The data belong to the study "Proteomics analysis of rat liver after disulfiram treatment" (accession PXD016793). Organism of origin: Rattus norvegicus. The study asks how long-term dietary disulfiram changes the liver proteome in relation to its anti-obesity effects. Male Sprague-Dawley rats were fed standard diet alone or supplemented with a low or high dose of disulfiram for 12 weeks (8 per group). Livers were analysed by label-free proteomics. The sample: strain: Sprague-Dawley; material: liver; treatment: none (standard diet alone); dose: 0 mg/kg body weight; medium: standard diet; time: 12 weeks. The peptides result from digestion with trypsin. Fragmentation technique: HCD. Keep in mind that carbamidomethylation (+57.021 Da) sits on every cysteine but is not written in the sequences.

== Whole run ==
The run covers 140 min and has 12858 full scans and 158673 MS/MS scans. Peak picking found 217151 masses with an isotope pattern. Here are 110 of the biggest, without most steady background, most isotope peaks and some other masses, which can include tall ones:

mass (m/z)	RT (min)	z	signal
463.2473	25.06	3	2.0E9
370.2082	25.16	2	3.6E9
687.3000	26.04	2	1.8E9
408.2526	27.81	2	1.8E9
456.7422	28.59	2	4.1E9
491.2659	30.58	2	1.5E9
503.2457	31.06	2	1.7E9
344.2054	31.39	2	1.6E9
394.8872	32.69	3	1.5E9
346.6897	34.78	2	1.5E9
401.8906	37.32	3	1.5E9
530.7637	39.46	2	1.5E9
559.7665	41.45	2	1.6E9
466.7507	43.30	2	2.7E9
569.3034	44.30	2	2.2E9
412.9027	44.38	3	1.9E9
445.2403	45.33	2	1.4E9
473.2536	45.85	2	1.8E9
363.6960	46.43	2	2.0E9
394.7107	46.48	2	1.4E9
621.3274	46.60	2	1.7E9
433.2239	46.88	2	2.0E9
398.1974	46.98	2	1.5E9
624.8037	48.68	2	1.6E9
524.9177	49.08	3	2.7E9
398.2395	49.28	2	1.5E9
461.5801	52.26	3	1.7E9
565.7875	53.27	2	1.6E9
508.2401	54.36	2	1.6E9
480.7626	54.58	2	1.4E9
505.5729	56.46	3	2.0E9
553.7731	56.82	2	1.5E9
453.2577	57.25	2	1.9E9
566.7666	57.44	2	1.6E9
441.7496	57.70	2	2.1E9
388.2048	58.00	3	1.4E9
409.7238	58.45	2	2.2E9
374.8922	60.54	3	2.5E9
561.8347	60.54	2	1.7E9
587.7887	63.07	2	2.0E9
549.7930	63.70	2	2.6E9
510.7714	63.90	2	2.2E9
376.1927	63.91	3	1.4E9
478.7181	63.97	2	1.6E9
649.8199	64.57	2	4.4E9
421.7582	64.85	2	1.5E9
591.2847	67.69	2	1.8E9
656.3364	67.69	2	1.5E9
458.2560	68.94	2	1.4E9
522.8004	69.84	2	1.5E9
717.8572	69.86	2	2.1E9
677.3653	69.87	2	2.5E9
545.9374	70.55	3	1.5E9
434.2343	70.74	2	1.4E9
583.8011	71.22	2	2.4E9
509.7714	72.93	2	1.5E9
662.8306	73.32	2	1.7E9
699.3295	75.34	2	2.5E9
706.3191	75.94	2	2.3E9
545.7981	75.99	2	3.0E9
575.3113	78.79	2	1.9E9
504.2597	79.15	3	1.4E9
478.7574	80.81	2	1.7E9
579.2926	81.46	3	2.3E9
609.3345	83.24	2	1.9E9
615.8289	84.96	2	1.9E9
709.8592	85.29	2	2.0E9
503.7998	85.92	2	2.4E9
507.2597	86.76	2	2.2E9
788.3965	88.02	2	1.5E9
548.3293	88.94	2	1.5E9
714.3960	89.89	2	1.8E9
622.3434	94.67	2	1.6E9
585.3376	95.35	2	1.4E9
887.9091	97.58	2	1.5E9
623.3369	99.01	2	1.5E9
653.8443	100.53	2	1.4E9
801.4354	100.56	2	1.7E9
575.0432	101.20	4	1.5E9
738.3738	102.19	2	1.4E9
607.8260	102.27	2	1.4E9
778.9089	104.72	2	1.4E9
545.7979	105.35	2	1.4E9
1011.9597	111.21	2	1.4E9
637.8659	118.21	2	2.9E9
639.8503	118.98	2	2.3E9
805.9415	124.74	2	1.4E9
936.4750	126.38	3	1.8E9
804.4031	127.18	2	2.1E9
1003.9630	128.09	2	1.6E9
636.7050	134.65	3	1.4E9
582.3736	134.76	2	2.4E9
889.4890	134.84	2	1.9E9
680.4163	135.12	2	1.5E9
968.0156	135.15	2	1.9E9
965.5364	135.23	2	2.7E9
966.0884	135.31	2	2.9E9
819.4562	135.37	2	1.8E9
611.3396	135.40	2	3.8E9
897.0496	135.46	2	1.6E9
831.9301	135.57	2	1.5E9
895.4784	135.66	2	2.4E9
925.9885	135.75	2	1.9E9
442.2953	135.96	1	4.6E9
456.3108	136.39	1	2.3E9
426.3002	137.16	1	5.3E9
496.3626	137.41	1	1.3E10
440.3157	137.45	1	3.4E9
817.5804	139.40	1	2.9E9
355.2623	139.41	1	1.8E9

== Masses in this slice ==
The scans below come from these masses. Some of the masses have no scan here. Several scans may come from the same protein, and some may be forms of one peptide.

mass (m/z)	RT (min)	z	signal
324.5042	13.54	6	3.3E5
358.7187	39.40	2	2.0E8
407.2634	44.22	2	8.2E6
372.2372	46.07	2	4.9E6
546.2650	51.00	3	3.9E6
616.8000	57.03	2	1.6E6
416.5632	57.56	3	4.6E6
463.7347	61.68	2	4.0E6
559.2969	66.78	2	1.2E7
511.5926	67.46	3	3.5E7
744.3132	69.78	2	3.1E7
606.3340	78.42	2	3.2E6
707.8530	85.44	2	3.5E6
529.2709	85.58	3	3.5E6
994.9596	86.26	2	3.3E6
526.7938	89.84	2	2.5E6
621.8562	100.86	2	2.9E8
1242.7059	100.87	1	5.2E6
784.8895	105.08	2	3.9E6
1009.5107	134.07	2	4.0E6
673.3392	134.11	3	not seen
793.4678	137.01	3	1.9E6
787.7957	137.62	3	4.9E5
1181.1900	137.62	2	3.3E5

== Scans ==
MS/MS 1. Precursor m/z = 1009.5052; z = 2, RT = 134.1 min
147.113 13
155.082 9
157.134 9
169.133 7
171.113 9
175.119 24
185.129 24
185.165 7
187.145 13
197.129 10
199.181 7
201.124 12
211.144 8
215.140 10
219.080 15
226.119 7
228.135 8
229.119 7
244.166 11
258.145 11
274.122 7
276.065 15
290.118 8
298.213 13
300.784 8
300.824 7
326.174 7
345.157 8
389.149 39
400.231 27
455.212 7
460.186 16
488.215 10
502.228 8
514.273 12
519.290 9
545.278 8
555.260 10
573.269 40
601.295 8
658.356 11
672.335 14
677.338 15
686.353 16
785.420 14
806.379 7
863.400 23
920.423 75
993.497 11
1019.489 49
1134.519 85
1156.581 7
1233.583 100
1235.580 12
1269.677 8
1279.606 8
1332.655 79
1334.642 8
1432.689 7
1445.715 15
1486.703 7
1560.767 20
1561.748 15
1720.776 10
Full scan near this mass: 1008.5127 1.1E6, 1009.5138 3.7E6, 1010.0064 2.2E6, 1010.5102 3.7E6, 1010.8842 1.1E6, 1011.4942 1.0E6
What it could be:
1) LALCDIVVDVGGEYNPQR [99%]
Assigned peaks: 157.13 [a_2], 175.12 [y_1], 185.13 [b_2], 201.12 [int DI-CO], 226.12 [int PQ], 229.12 [int DI], 274.12 [int LC], 276.07 [int CD], 298.21 [b_3], 345.16 [int ALC], 389.15 [int LCD], 400.23 [y_3], 460.19 [int ALCD], 488.22 [int CDIV], 514.27 [y_4], 545.28 [a_5], 555.26 [b_5-H2O], 573.27 [b_5], 658.36 [a_6], 677.34 [y_5], 686.35 [b_6], 785.42 [b_7], 806.38 [y_6], 863.40 [y_7], 920.42 [y_8], 1019.49 [y_9], 1134.52 [y_10], 1233.58 [y_11], 1332.66 [y_12], 1560.77 [y_14]

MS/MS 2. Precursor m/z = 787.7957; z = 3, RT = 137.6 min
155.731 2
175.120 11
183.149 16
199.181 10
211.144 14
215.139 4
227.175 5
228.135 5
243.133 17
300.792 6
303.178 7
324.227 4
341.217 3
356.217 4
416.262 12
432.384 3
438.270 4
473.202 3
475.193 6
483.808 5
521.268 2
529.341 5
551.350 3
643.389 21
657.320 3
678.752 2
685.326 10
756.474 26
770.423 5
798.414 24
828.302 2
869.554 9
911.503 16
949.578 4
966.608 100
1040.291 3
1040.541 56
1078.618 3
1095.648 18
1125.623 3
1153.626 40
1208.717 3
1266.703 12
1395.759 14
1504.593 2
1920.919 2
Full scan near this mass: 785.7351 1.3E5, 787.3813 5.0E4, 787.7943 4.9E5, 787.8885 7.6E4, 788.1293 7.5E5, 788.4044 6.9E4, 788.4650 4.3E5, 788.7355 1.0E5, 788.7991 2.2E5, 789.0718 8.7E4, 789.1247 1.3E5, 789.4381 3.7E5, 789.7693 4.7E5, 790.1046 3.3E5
What it could be:
1) (-17.03)-QPEHPLILELLEPLLNIIQR [90%]
Assigned peaks: 175.12 [y_1], 183.15 [int PL-CO], 199.18 [int LI-CO], 211.14 [int PL], 215.14 [int LE-CO], 227.18 [int LI], 228.14 [int LN], 243.13 [int LE], 303.18 [y_2], 324.23 [int PLI], 341.22 [int LLN], 356.22 [int ILE], 416.26 [y_3], 438.27 [int PLLN], 475.19 [b_4], 483.81 [y_8 2+], 529.34 [y_4], 643.39 [y_5], 685.33 [b_6], 756.47 [y_6], 770.42 [a_7], 798.41 [b_7], 869.55 [y_7], 911.50 [b_8], 949.58 [y_8-NH3], 966.61 [y_8], 1040.54 [b_9], 1078.62 [y_9-NH3], 1095.65 [y_9], 1125.62 [a_10], 1153.63 [b_10], 1266.70 [b_11], 1395.76 [b_12]

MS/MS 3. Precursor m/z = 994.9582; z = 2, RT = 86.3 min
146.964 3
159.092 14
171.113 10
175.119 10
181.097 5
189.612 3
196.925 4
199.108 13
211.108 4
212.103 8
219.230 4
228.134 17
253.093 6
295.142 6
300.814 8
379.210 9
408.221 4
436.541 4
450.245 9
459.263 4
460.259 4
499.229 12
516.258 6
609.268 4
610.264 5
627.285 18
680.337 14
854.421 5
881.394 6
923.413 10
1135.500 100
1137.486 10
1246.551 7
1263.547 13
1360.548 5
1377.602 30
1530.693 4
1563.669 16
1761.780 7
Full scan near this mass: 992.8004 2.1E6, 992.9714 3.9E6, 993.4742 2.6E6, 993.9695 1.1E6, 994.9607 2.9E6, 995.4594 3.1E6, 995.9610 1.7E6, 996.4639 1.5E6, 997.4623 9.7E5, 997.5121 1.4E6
What it could be:
1) LNPTWNQPDQDTEAGFR [99%]
Assigned peaks: 159.09 [W immonium], 171.11 [int PT-CO], 175.12 [y_1], 181.10 [int PT-H2O], 199.11 [int PT], 211.11 [b_2-NH3], 212.10 [int NP], 228.13 [b_2], 379.21 [y_3], 408.22 [b_4-H2O], 450.25 [y_4], 499.23 [int NPTW], 627.29 [int PTWNQ], 680.34 [y_6], 854.42 [b_7], 881.39 [y_15 2+], 923.41 [y_8], 1135.50 [y_10], 1263.55 [y_11], 1377.60 [y_12], 1563.67 [y_13], 1761.78 [y_15]

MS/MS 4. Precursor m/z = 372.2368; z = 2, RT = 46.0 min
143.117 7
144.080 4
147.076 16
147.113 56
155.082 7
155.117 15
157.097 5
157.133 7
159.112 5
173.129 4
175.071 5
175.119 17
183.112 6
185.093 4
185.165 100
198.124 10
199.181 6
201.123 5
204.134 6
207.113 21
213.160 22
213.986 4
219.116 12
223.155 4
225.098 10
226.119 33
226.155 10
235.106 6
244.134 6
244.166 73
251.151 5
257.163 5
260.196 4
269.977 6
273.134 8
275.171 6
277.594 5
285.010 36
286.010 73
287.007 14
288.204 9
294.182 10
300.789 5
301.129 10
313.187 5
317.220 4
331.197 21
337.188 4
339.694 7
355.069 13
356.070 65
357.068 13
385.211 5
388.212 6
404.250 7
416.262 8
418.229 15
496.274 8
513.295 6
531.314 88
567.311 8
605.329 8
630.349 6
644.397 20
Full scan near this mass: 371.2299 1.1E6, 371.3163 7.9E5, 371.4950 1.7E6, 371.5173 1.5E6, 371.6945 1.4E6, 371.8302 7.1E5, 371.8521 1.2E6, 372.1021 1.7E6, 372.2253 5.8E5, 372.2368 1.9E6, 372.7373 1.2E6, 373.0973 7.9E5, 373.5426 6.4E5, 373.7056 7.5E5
What it could be:
1) VILSSPK [98%]
Assigned peaks: 147.08 [int SS-CO], 147.11 [y_1], 157.10 [int SP-CO], 173.13 [int LS-CO], 175.07 [int SS], 183.11 [int LS-H2O], 185.09 [int SP], 185.17 [a_2], 201.12 [int LS], 213.16 [b_2], 226.16 [y_2-H2O], 244.17 [y_2], 313.19 [y_3-H2O], 331.20 [y_3], 385.21 [int LSSP], 418.23 [y_4], 531.31 [y_5], 644.40 [y_6]

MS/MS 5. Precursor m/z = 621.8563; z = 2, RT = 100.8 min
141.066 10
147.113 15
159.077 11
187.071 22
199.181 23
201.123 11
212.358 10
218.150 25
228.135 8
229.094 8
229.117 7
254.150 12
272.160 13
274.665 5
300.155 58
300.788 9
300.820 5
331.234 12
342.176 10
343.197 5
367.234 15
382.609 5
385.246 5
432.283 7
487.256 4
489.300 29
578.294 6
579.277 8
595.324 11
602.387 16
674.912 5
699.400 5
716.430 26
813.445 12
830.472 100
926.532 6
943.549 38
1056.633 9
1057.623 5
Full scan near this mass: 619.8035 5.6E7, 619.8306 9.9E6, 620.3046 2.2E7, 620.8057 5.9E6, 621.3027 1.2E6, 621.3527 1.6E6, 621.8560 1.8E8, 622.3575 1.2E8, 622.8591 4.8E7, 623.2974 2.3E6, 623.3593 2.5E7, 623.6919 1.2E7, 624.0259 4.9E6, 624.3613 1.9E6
What it could be:
1) ADLINNLGTIAK [99%]
Assigned peaks: 147.11 [y_1], 159.08 [a_2], 187.07 [b_2], 201.12 [y_2-NH3], 218.15 [y_2], 228.14 [int IN], 229.09 [int NN], 229.12 [int DL], 272.16 [a_3], 300.16 [b_3], 331.23 [y_3], 342.18 [int INN], 343.20 [int GTIA], 385.25 [int LGTI], 432.28 [y_4], 489.30 [y_5], 602.39 [y_6], 699.40 [y_7-NH3], 716.43 [y_7], 813.45 [y_8-NH3], 830.47 [y_8], 926.53 [y_9-NH3], 943.55 [y_9], 1056.63 [y_10]

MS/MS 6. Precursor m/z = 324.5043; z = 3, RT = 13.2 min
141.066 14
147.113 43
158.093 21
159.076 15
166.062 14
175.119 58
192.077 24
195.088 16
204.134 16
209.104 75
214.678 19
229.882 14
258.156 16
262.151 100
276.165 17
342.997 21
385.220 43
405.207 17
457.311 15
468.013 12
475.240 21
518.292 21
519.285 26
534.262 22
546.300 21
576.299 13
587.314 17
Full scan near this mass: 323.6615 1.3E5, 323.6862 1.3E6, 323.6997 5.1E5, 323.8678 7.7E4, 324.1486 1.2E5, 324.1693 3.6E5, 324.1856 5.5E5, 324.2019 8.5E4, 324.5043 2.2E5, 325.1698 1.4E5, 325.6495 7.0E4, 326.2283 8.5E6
What it could be: none found

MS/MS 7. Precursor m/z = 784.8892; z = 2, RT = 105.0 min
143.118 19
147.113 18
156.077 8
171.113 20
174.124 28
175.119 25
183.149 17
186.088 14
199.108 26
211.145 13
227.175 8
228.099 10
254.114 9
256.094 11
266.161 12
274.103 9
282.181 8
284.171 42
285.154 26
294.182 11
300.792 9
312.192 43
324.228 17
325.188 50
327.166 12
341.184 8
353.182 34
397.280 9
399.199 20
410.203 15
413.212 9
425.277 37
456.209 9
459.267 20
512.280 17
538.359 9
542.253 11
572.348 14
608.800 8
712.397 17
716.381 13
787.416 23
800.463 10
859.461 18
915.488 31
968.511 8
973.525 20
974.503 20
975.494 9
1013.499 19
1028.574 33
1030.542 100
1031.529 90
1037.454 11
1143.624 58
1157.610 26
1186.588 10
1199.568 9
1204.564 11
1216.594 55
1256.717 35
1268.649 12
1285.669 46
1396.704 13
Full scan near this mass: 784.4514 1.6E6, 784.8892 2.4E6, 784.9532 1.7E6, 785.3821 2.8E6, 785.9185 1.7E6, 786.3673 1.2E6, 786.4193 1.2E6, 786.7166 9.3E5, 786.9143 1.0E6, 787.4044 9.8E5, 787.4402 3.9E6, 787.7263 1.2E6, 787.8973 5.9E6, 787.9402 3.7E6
What it could be:
1) (-17.03)-QAAVGQGDFSLLDHK [99%]
Assigned peaks: 147.11 [y_1], 254.11 [b_3], 266.16 [y_2-H2O], 284.17 [y_2], 285.15 [int VGQ], 325.19 [a_4], 353.18 [b_4], 399.20 [y_3], 410.20 [b_5], 512.28 [y_4], 608.80 [y_11 2+], 712.40 [y_6], 859.46 [y_7], 1013.50 [y_9-H2O], 1199.57 [y_11-NH3], 1216.59 [y_11]
Probable second peptide in the scan: TPILLGSVAHQIYR (2+, m/z 784.45): 175.12 [y_1], 199.11 [b_2], 312.19 [b_3], 425.28 [b_4], 538.36 [b_5], 716.38 [y_5], 787.42 [y_6], 973.53 [y_8], 1030.54 [y_9], 1143.62 [y_10], 1256.72 [y_11]

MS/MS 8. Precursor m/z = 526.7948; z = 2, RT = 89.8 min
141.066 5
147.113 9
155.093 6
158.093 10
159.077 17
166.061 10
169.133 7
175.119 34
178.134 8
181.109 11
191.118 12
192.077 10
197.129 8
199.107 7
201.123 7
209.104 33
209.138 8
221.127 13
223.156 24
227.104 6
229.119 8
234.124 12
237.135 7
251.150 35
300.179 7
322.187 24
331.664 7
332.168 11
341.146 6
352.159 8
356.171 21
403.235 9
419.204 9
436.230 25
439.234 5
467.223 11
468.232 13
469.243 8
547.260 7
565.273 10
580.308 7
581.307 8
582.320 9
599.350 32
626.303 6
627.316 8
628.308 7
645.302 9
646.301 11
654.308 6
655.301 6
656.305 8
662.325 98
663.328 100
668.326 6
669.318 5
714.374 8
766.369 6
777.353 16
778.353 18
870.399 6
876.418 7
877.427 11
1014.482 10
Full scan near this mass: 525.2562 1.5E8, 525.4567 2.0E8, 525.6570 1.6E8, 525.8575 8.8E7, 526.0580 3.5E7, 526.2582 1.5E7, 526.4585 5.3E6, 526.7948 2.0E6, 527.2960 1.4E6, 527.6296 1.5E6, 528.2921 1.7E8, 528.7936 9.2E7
What it could be: no confident match

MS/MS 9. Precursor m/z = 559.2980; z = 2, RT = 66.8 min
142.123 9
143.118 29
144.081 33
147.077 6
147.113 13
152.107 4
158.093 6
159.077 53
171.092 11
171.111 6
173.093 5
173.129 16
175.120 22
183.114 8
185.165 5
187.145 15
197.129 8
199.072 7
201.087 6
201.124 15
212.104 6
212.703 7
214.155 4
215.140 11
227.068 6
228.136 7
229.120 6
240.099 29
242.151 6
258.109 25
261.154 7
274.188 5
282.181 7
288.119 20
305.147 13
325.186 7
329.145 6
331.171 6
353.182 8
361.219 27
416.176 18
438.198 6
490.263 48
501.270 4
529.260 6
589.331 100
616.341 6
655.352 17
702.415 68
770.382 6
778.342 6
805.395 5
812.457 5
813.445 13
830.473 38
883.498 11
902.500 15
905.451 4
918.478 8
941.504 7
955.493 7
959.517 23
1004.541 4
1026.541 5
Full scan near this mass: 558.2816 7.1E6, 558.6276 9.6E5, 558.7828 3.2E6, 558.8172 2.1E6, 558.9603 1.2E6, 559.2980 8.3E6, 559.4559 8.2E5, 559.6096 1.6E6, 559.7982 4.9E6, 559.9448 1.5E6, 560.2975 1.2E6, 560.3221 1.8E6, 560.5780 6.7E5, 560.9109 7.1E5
What it could be:
1) SAEQIVESVR [99%]
Assigned peaks: 158.09 [y_1-NH3], 159.08 [b_2], 173.09 [int AE-CO], 175.12 [y_1], 201.09 [int AE], 201.12 [int VE-CO], 214.16 [int QI-CO], 229.12 [int VE], 240.10 [int EQ-H2O], 242.15 [int QI], 258.11 [int EQ], 274.19 [y_2], 288.12 [b_3], 329.15 [int AEQ], 361.22 [y_3], 416.18 [b_4], 490.26 [y_4], 501.27 [a_5], 529.26 [b_5], 589.33 [y_5], 702.42 [y_6], 812.46 [y_7-H2O], 813.45 [y_7-NH3], 830.47 [y_7], 941.50 [y_8-H2O], 959.52 [y_8]

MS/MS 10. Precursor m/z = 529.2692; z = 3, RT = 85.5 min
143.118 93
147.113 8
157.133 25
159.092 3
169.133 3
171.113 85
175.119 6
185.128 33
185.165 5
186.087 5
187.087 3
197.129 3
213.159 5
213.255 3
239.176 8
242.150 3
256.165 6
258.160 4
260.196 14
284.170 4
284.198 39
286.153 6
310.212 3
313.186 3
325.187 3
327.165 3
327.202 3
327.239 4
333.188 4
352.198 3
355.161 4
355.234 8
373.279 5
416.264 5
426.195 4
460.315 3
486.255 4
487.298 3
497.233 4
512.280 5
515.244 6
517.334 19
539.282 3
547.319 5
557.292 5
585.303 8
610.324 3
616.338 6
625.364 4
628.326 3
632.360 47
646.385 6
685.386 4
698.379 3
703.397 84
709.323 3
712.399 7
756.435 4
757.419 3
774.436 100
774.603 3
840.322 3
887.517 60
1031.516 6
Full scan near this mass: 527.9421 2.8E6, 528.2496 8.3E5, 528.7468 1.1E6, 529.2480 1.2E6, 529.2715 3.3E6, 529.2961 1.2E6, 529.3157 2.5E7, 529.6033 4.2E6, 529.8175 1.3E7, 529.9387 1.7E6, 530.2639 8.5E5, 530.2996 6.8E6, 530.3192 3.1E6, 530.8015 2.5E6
Compared with scan 7, the neutral mass is about 17.02 Da heavier. Recurring here: that scan's y_1, y_2, y_4 and y_6.
What it could be:
1) QAAVGQGDFSLLDHK [90%]
Assigned peaks: 147.11 [y_1], 284.17 [y_2], 313.19 [y_5 2+], 352.20 [b_4-H2O], 512.28 [y_4], 625.36 [y_5], 709.32 [b_8-H2O], 712.40 [y_6], 1031.52 [y_9]

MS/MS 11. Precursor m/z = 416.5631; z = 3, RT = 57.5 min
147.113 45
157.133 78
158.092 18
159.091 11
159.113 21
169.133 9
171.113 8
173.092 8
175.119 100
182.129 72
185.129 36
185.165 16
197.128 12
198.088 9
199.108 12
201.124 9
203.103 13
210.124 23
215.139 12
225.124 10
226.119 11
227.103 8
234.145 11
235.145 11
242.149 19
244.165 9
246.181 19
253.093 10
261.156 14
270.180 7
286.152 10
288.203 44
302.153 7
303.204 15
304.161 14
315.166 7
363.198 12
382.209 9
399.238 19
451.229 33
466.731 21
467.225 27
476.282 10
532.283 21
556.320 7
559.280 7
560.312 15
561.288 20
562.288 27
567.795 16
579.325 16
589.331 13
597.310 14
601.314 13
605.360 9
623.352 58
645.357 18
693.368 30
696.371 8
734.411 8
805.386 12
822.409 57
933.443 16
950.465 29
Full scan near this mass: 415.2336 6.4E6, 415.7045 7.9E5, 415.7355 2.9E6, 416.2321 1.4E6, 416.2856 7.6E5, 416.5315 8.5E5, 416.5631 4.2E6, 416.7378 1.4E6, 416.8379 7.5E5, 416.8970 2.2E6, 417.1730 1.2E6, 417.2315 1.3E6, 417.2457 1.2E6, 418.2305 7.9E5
What it could be:
1) LALQENKFER [99%]
Assigned peaks: 157.13 [a_2], 158.09 [y_1-NH3], 175.12 [y_1], 185.13 [b_2], 226.12 [y_3 2+], 242.15 [int LQ], 286.15 [y_2-H2O], 304.16 [y_2], 451.23 [y_3], 466.73 [y_7-H2O 2+], 467.23 [y_7-NH3 2+], 532.28 [y_8 2+], 559.28 [y_9-NH3 2+], 567.80 [y_9 2+], 579.33 [y_4], 693.37 [y_5], 805.39 [y_6-NH3], 822.41 [y_6], 933.44 [y_7-NH3], 950.47 [y_7]

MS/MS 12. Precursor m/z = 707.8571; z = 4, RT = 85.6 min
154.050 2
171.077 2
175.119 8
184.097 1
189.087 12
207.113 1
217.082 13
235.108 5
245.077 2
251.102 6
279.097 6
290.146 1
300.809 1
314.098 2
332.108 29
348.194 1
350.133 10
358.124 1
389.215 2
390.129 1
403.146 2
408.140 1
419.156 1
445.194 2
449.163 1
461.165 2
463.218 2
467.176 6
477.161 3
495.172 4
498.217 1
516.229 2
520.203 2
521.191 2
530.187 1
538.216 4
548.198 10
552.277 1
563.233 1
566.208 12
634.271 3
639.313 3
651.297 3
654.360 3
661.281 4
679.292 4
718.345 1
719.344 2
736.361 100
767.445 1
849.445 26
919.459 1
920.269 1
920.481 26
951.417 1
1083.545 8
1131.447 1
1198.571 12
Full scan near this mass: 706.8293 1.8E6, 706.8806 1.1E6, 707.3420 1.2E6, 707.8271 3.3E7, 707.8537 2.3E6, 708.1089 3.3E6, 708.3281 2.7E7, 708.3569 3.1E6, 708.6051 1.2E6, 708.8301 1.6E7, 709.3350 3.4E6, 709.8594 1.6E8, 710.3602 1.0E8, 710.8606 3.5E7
What it could be: no peptide assigned
Part of the spectrum fits: SEDYALPSYVDR (2+, m/z 707.82): 175.12 [y_1], 217.08 [b_2], 290.15 [y_2], 332.11 [b_3], 389.22 [y_3], 495.17 [b_4], 552.28 [y_4], 566.21 [b_5], 639.31 [y_5], 679.29 [b_6], 736.36 [y_6], 849.45 [y_7], 920.48 [y_8], 1083.55 [y_9], 1198.57 [y_10]

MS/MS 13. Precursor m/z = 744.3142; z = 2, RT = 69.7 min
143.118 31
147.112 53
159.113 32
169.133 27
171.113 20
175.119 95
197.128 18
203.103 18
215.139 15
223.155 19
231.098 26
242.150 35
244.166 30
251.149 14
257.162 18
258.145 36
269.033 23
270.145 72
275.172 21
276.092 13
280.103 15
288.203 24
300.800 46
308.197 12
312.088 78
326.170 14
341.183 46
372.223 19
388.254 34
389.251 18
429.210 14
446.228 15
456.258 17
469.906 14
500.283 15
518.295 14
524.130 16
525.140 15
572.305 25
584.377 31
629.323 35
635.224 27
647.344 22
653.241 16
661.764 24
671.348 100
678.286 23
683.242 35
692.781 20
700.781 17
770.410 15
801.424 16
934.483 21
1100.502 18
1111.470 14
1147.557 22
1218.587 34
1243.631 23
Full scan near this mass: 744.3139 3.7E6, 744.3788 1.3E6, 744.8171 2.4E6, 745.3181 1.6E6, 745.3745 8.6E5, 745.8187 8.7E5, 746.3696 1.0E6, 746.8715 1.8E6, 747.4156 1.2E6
What it could be: no reliable match

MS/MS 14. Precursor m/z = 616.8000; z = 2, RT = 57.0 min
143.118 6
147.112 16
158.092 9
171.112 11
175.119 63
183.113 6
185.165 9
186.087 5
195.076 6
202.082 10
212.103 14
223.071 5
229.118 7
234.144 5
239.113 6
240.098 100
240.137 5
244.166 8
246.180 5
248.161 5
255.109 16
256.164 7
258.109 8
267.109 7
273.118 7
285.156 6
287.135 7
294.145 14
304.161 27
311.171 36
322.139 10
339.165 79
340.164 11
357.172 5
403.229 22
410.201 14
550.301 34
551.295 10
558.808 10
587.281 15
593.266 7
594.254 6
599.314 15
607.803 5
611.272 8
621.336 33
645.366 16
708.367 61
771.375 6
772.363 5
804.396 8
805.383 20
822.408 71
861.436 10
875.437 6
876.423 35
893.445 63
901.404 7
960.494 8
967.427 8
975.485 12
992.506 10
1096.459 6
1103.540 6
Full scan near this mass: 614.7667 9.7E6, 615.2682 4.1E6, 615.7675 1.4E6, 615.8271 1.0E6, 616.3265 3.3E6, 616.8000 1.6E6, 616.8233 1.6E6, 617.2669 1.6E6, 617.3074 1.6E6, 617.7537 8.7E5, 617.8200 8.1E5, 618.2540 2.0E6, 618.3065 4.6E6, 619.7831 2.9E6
What it could be: unknown

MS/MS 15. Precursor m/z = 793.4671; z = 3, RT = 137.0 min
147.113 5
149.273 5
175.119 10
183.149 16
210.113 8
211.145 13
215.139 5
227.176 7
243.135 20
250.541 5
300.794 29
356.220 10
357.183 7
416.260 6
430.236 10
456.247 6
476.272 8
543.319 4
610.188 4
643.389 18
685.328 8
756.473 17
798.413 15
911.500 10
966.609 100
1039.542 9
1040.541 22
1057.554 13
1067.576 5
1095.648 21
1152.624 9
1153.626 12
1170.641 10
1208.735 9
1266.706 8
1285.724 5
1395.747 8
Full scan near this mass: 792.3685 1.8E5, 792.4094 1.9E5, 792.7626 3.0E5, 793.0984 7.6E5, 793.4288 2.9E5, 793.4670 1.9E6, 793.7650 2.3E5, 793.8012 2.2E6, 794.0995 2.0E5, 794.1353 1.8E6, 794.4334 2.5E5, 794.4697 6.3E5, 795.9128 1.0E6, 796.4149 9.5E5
Against scan 2, this peptide measures about 17.01 Da heavier. Shared peaks include scan 2's y_1, y_3, y_5, y_6, y_8 and y_9. Moved by the same mass: scan 2's b_9 to 1057.55, b_10 to 1170.64.
What it could be:
1) QPEHPLILELLEPLLNIIQR [90%]
Assigned peaks: 175.12 [y_1], 183.15 [int PL-CO], 211.15 [int PL], 215.14 [int LE-CO], 227.18 [int LI], 243.14 [int LE], 356.22 [int ILE], 416.26 [y_3], 456.25 [b_8-NH3 2+], 643.39 [y_5], 685.33 [b_6-NH3], 756.47 [y_6], 798.41 [b_7-NH3], 911.50 [b_8-NH3], 966.61 [y_8], 1039.54 [b_9-H2O], 1040.54 [b_9-NH3], 1057.55 [b_9], 1095.65 [y_9], 1152.62 [b_10-H2O], 1153.63 [b_10-NH3], 1170.64 [b_10], 1208.74 [y_10], 1266.71 [b_11-NH3], 1395.75 [b_12-NH3]

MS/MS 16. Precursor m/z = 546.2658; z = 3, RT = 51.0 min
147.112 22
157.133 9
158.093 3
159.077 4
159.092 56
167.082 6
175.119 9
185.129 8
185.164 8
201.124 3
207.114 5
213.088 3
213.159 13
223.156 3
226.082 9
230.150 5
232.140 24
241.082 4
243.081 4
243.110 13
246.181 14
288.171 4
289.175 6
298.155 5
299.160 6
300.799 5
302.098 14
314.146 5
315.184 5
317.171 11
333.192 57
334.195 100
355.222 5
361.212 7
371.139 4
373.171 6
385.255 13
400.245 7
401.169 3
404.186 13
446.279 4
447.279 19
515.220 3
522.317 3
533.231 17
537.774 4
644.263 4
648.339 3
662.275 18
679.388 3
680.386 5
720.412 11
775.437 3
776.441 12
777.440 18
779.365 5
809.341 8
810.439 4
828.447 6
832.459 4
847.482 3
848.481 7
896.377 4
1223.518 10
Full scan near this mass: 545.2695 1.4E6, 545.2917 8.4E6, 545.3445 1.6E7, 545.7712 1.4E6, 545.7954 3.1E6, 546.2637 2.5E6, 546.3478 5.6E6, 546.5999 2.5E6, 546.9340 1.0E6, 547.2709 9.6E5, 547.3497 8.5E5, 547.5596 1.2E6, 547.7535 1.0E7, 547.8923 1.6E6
What it could be:
1) LATKPETSFEEGDGR [99%]
Assigned peaks: 157.13 [a_2], 158.09 [y_1-NH3], 175.12 [y_1], 185.13 [b_2], 232.14 [y_2], 302.10 [int EGD], 404.19 [y_4], 515.22 [y_5-H2O], 533.23 [y_5], 644.26 [y_6-H2O], 662.28 [y_6], 809.34 [y_7], 810.44 [b_8-H2O], 828.45 [b_8], 896.38 [y_8], 1223.52 [y_11]

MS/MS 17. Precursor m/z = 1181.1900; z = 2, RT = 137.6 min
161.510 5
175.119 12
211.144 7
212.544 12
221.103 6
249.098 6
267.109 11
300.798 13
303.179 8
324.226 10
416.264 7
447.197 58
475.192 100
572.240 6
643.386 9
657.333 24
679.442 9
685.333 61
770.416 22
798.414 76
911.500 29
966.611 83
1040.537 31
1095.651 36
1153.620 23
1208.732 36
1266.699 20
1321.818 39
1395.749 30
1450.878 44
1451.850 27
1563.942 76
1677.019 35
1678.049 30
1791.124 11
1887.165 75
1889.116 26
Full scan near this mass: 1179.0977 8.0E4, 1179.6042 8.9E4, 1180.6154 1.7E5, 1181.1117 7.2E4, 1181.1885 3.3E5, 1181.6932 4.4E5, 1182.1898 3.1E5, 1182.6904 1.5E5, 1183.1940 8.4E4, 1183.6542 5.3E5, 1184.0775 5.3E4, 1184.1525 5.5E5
Same neutral mass as scan 2, in a different charge state and at about the same time. The peaks in common include that scan's b_11, b_12, y_1, y_2, y_3, y_5, y_8 and y_9.
What it could be:
1) (-17.03)-QPEHPLILELLEPLLNIIQR [90%]
Assigned peaks: 175.12 [y_1], 211.14 [int PL], 249.10 [int EH-H2O], 267.11 [int EH], 303.18 [y_2], 324.23 [int PLI], 416.26 [y_3], 447.20 [a_4], 475.19 [b_4], 572.24 [b_5], 643.39 [y_5], 657.33 [a_6], 679.44 [int PLILEL], 685.33 [b_6], 770.42 [a_7], 798.41 [b_7], 911.50 [b_8], 966.61 [y_8], 1040.54 [b_9], 1095.65 [y_9], 1153.62 [b_10], 1208.73 [y_10], 1266.70 [b_11], 1321.82 [y_11], 1395.75 [b_12], 1450.88 [y_12], 1563.94 [y_13], 1677.02 [y_14], 1887.17 [y_16]

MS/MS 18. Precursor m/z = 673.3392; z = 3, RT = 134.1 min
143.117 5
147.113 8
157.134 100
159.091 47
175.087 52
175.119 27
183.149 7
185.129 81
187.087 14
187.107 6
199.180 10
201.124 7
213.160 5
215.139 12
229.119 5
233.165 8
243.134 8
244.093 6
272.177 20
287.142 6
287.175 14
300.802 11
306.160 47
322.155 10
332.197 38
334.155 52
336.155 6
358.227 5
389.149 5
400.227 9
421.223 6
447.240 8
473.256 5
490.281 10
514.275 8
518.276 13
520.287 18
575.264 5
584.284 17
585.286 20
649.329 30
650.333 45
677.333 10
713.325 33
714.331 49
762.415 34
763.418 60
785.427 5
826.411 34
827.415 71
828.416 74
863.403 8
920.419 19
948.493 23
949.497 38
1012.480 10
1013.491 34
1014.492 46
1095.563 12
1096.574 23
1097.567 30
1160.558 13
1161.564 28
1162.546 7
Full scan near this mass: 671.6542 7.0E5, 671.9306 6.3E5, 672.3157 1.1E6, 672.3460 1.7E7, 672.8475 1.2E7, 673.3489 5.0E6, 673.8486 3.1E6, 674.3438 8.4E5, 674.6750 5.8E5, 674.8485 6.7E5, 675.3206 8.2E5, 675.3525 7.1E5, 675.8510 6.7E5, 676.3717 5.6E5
Same neutral mass as scan 1, at another charge and at about the same time. Recurring here: scan 1's b_2, b_7, y_1, y_3, y_4, y_5, y_7 and y_8.
What it could be:
1) LALCDIVVDVGGEYNPQR [90%]
Assigned peaks: 157.13 [a_2], 175.12 [y_1], 185.13 [b_2], 400.23 [y_3], 514.28 [y_4], 677.33 [y_5], 785.43 [b_7], 863.40 [y_7], 920.42 [y_8]
Probable second peptide in the scan: AIFWIEYVM(+15.99)R (2+, m/z 672.35): 322.16 [y_2], 332.20 [b_3], 421.22 [y_3], 518.28 [b_4], 584.28 [y_4], 713.33 [y_5], 826.41 [y_6]

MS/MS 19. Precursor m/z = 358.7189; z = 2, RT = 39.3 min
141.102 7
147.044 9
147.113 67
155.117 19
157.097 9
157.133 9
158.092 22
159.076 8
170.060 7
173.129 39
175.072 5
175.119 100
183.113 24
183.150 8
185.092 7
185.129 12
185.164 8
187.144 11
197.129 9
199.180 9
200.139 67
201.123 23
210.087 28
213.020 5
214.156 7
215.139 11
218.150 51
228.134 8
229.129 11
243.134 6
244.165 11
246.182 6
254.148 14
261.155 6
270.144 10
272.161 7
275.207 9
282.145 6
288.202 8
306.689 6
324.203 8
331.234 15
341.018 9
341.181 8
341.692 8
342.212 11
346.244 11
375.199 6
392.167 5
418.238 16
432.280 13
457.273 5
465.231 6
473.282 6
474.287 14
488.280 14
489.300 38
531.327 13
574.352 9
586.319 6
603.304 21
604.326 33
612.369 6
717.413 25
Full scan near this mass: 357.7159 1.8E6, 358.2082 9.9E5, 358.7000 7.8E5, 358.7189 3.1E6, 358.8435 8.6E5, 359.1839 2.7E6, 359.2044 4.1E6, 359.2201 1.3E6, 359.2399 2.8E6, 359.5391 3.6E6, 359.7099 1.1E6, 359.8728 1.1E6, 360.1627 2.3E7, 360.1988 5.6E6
Relative to scan 5, the neutral mass is about 526.27 Da lighter. The peaks in common include that scan's y_1, y_2, y_3, y_4 and y_5.
What it could be:
1) NLGTIAK [75%]
Assigned peaks: 147.11 [y_1], 200.14 [a_2], 201.12 [y_2-NH3], 218.15 [y_2], 228.13 [b_2], 254.15 [int LGT-H2O], 272.16 [int LGT], 331.23 [y_3], 432.28 [y_4], 489.30 [y_5]

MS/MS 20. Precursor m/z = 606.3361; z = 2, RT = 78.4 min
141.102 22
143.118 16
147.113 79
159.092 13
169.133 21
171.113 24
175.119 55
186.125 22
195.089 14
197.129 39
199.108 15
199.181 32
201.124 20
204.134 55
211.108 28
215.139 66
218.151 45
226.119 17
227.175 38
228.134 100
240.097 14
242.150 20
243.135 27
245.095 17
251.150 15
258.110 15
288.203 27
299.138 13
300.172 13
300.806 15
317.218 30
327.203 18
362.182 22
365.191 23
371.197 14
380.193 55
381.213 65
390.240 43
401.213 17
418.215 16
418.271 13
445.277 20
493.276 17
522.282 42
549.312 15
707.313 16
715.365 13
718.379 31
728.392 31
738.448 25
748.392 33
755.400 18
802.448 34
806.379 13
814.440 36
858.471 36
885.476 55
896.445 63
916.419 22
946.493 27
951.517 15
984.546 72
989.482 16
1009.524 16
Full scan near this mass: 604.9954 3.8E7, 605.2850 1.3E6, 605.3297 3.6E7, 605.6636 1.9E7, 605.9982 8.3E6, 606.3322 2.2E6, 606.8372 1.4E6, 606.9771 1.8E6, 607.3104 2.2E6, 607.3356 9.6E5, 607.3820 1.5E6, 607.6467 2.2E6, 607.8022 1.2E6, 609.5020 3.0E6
What it could be:
1) VQVASLNVPER [60%]
Assigned peaks: 175.12 [y_1], 211.11 [b_2-NH3], 228.13 [b_2], 327.20 [b_3], 381.21 [b_4-NH3], 401.21 [y_3], 814.44 [y_7], 885.48 [y_8], 984.55 [y_9]

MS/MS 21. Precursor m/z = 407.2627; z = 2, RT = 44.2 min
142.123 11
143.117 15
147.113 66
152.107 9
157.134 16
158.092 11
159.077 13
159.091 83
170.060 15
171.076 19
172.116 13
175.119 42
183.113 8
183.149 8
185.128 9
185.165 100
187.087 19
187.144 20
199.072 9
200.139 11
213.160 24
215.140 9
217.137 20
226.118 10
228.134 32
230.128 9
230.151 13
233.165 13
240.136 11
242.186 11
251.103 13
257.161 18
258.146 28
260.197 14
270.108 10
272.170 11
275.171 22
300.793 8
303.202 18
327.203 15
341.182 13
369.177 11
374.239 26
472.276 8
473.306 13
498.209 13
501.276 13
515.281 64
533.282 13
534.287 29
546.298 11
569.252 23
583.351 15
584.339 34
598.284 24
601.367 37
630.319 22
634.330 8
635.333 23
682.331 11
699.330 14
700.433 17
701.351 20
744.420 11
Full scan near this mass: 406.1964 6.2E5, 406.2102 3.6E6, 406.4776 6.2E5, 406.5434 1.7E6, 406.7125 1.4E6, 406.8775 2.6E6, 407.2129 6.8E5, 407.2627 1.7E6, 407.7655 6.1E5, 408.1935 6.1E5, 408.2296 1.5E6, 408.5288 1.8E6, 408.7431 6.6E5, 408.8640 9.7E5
What it could be:
1) LVQVVQK [99%]
Assigned peaks: 147.11 [y_1], 185.17 [a_2], 213.16 [b_2], 257.16 [y_2-H2O], 258.15 [y_2-NH3], 275.17 [y_2], 327.20 [int VQV], 374.24 [y_3], 473.31 [y_4], 584.34 [y_5-NH3], 601.37 [y_5], 700.43 [y_6]

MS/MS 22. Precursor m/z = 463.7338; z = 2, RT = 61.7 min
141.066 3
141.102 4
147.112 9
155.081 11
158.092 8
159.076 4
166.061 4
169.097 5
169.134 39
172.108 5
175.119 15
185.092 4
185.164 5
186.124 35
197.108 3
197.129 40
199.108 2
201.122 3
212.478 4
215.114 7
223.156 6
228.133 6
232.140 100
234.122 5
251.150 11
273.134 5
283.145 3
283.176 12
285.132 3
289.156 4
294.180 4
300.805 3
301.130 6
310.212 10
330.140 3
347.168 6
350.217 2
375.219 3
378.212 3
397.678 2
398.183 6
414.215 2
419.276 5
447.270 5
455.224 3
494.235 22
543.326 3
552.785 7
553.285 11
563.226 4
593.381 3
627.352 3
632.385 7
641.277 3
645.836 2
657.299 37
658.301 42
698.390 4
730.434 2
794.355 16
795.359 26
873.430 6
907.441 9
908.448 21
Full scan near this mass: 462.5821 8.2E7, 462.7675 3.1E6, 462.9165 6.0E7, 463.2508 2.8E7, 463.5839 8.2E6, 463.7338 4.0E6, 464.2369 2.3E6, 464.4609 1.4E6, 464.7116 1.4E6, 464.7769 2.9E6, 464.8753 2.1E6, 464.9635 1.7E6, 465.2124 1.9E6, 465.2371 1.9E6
What it could be: no reliable match

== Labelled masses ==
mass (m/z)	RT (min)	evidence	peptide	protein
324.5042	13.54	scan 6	not assigned	-
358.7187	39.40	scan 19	NLGTIAK (uncertain)	Hsp90ab1 (or a close relative), if the peptide is right
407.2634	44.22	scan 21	LVQVVQK	Sco2
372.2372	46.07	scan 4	VILSSPK	Mybbp1a
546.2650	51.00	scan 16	LATKPETSFEEGDGR	Ppfibp1
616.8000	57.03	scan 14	not assigned	-
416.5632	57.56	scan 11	LALQENKFER	Mybbp1a
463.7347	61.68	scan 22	not assigned	-
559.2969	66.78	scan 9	SAEQIVESVR	Sco2
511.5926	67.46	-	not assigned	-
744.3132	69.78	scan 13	not assigned	-
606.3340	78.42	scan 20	VQVASLNVPER (uncertain)	Mybbp1a, if the peptide is right
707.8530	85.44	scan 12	not assigned	-
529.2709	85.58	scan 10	QAAVGQGDFSLLDHK	Sco2
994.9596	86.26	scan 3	LNPTWNQPDQDTEAGFR	Myg1
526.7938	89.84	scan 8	not assigned	-
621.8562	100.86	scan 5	ADLINNLGTIAK	Hsp90ab1 (or a close relative)
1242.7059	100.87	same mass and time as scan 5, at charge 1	ADLINNLGTIAK	Hsp90ab1 (or a close relative)
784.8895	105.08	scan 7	(-17.03)-QAAVGQGDFSLLDHK	Sco2
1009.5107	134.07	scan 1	LALCDIVVDVGGEYNPQR	Myg1
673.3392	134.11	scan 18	LALCDIVVDVGGEYNPQR	Myg1
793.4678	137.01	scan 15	QPEHPLILELLEPLLNIIQR	Mybbp1a
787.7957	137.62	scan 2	(-17.03)-QPEHPLILELLEPLLNIIQR	Mybbp1a
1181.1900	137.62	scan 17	(-17.03)-QPEHPLILELLEPLLNIIQR	Mybbp1a

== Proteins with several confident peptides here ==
- Scans 1, 3 and 18: 2 peptides of MYG1 exonuclease (Myg1, Q641W2). These scans cover residues 85-102 and 202-218 of its 381 residues.
- Scans 2, 4, 11, 15 and 17: 3 peptides of Myb-binding protein 1A (Mybbp1a, O35821). These scans cover residues 205-211, 272-281 and 836-855 of its 1344 residues. Scan 20 may belong here too.
- Scans 7, 9, 10 and 21: 3 peptides of Thymidine phosphorylase (Sco2, A0A8I5ZWG1). These scans cover residues 88-102, 136-142 and 238-247 of its 258 residues.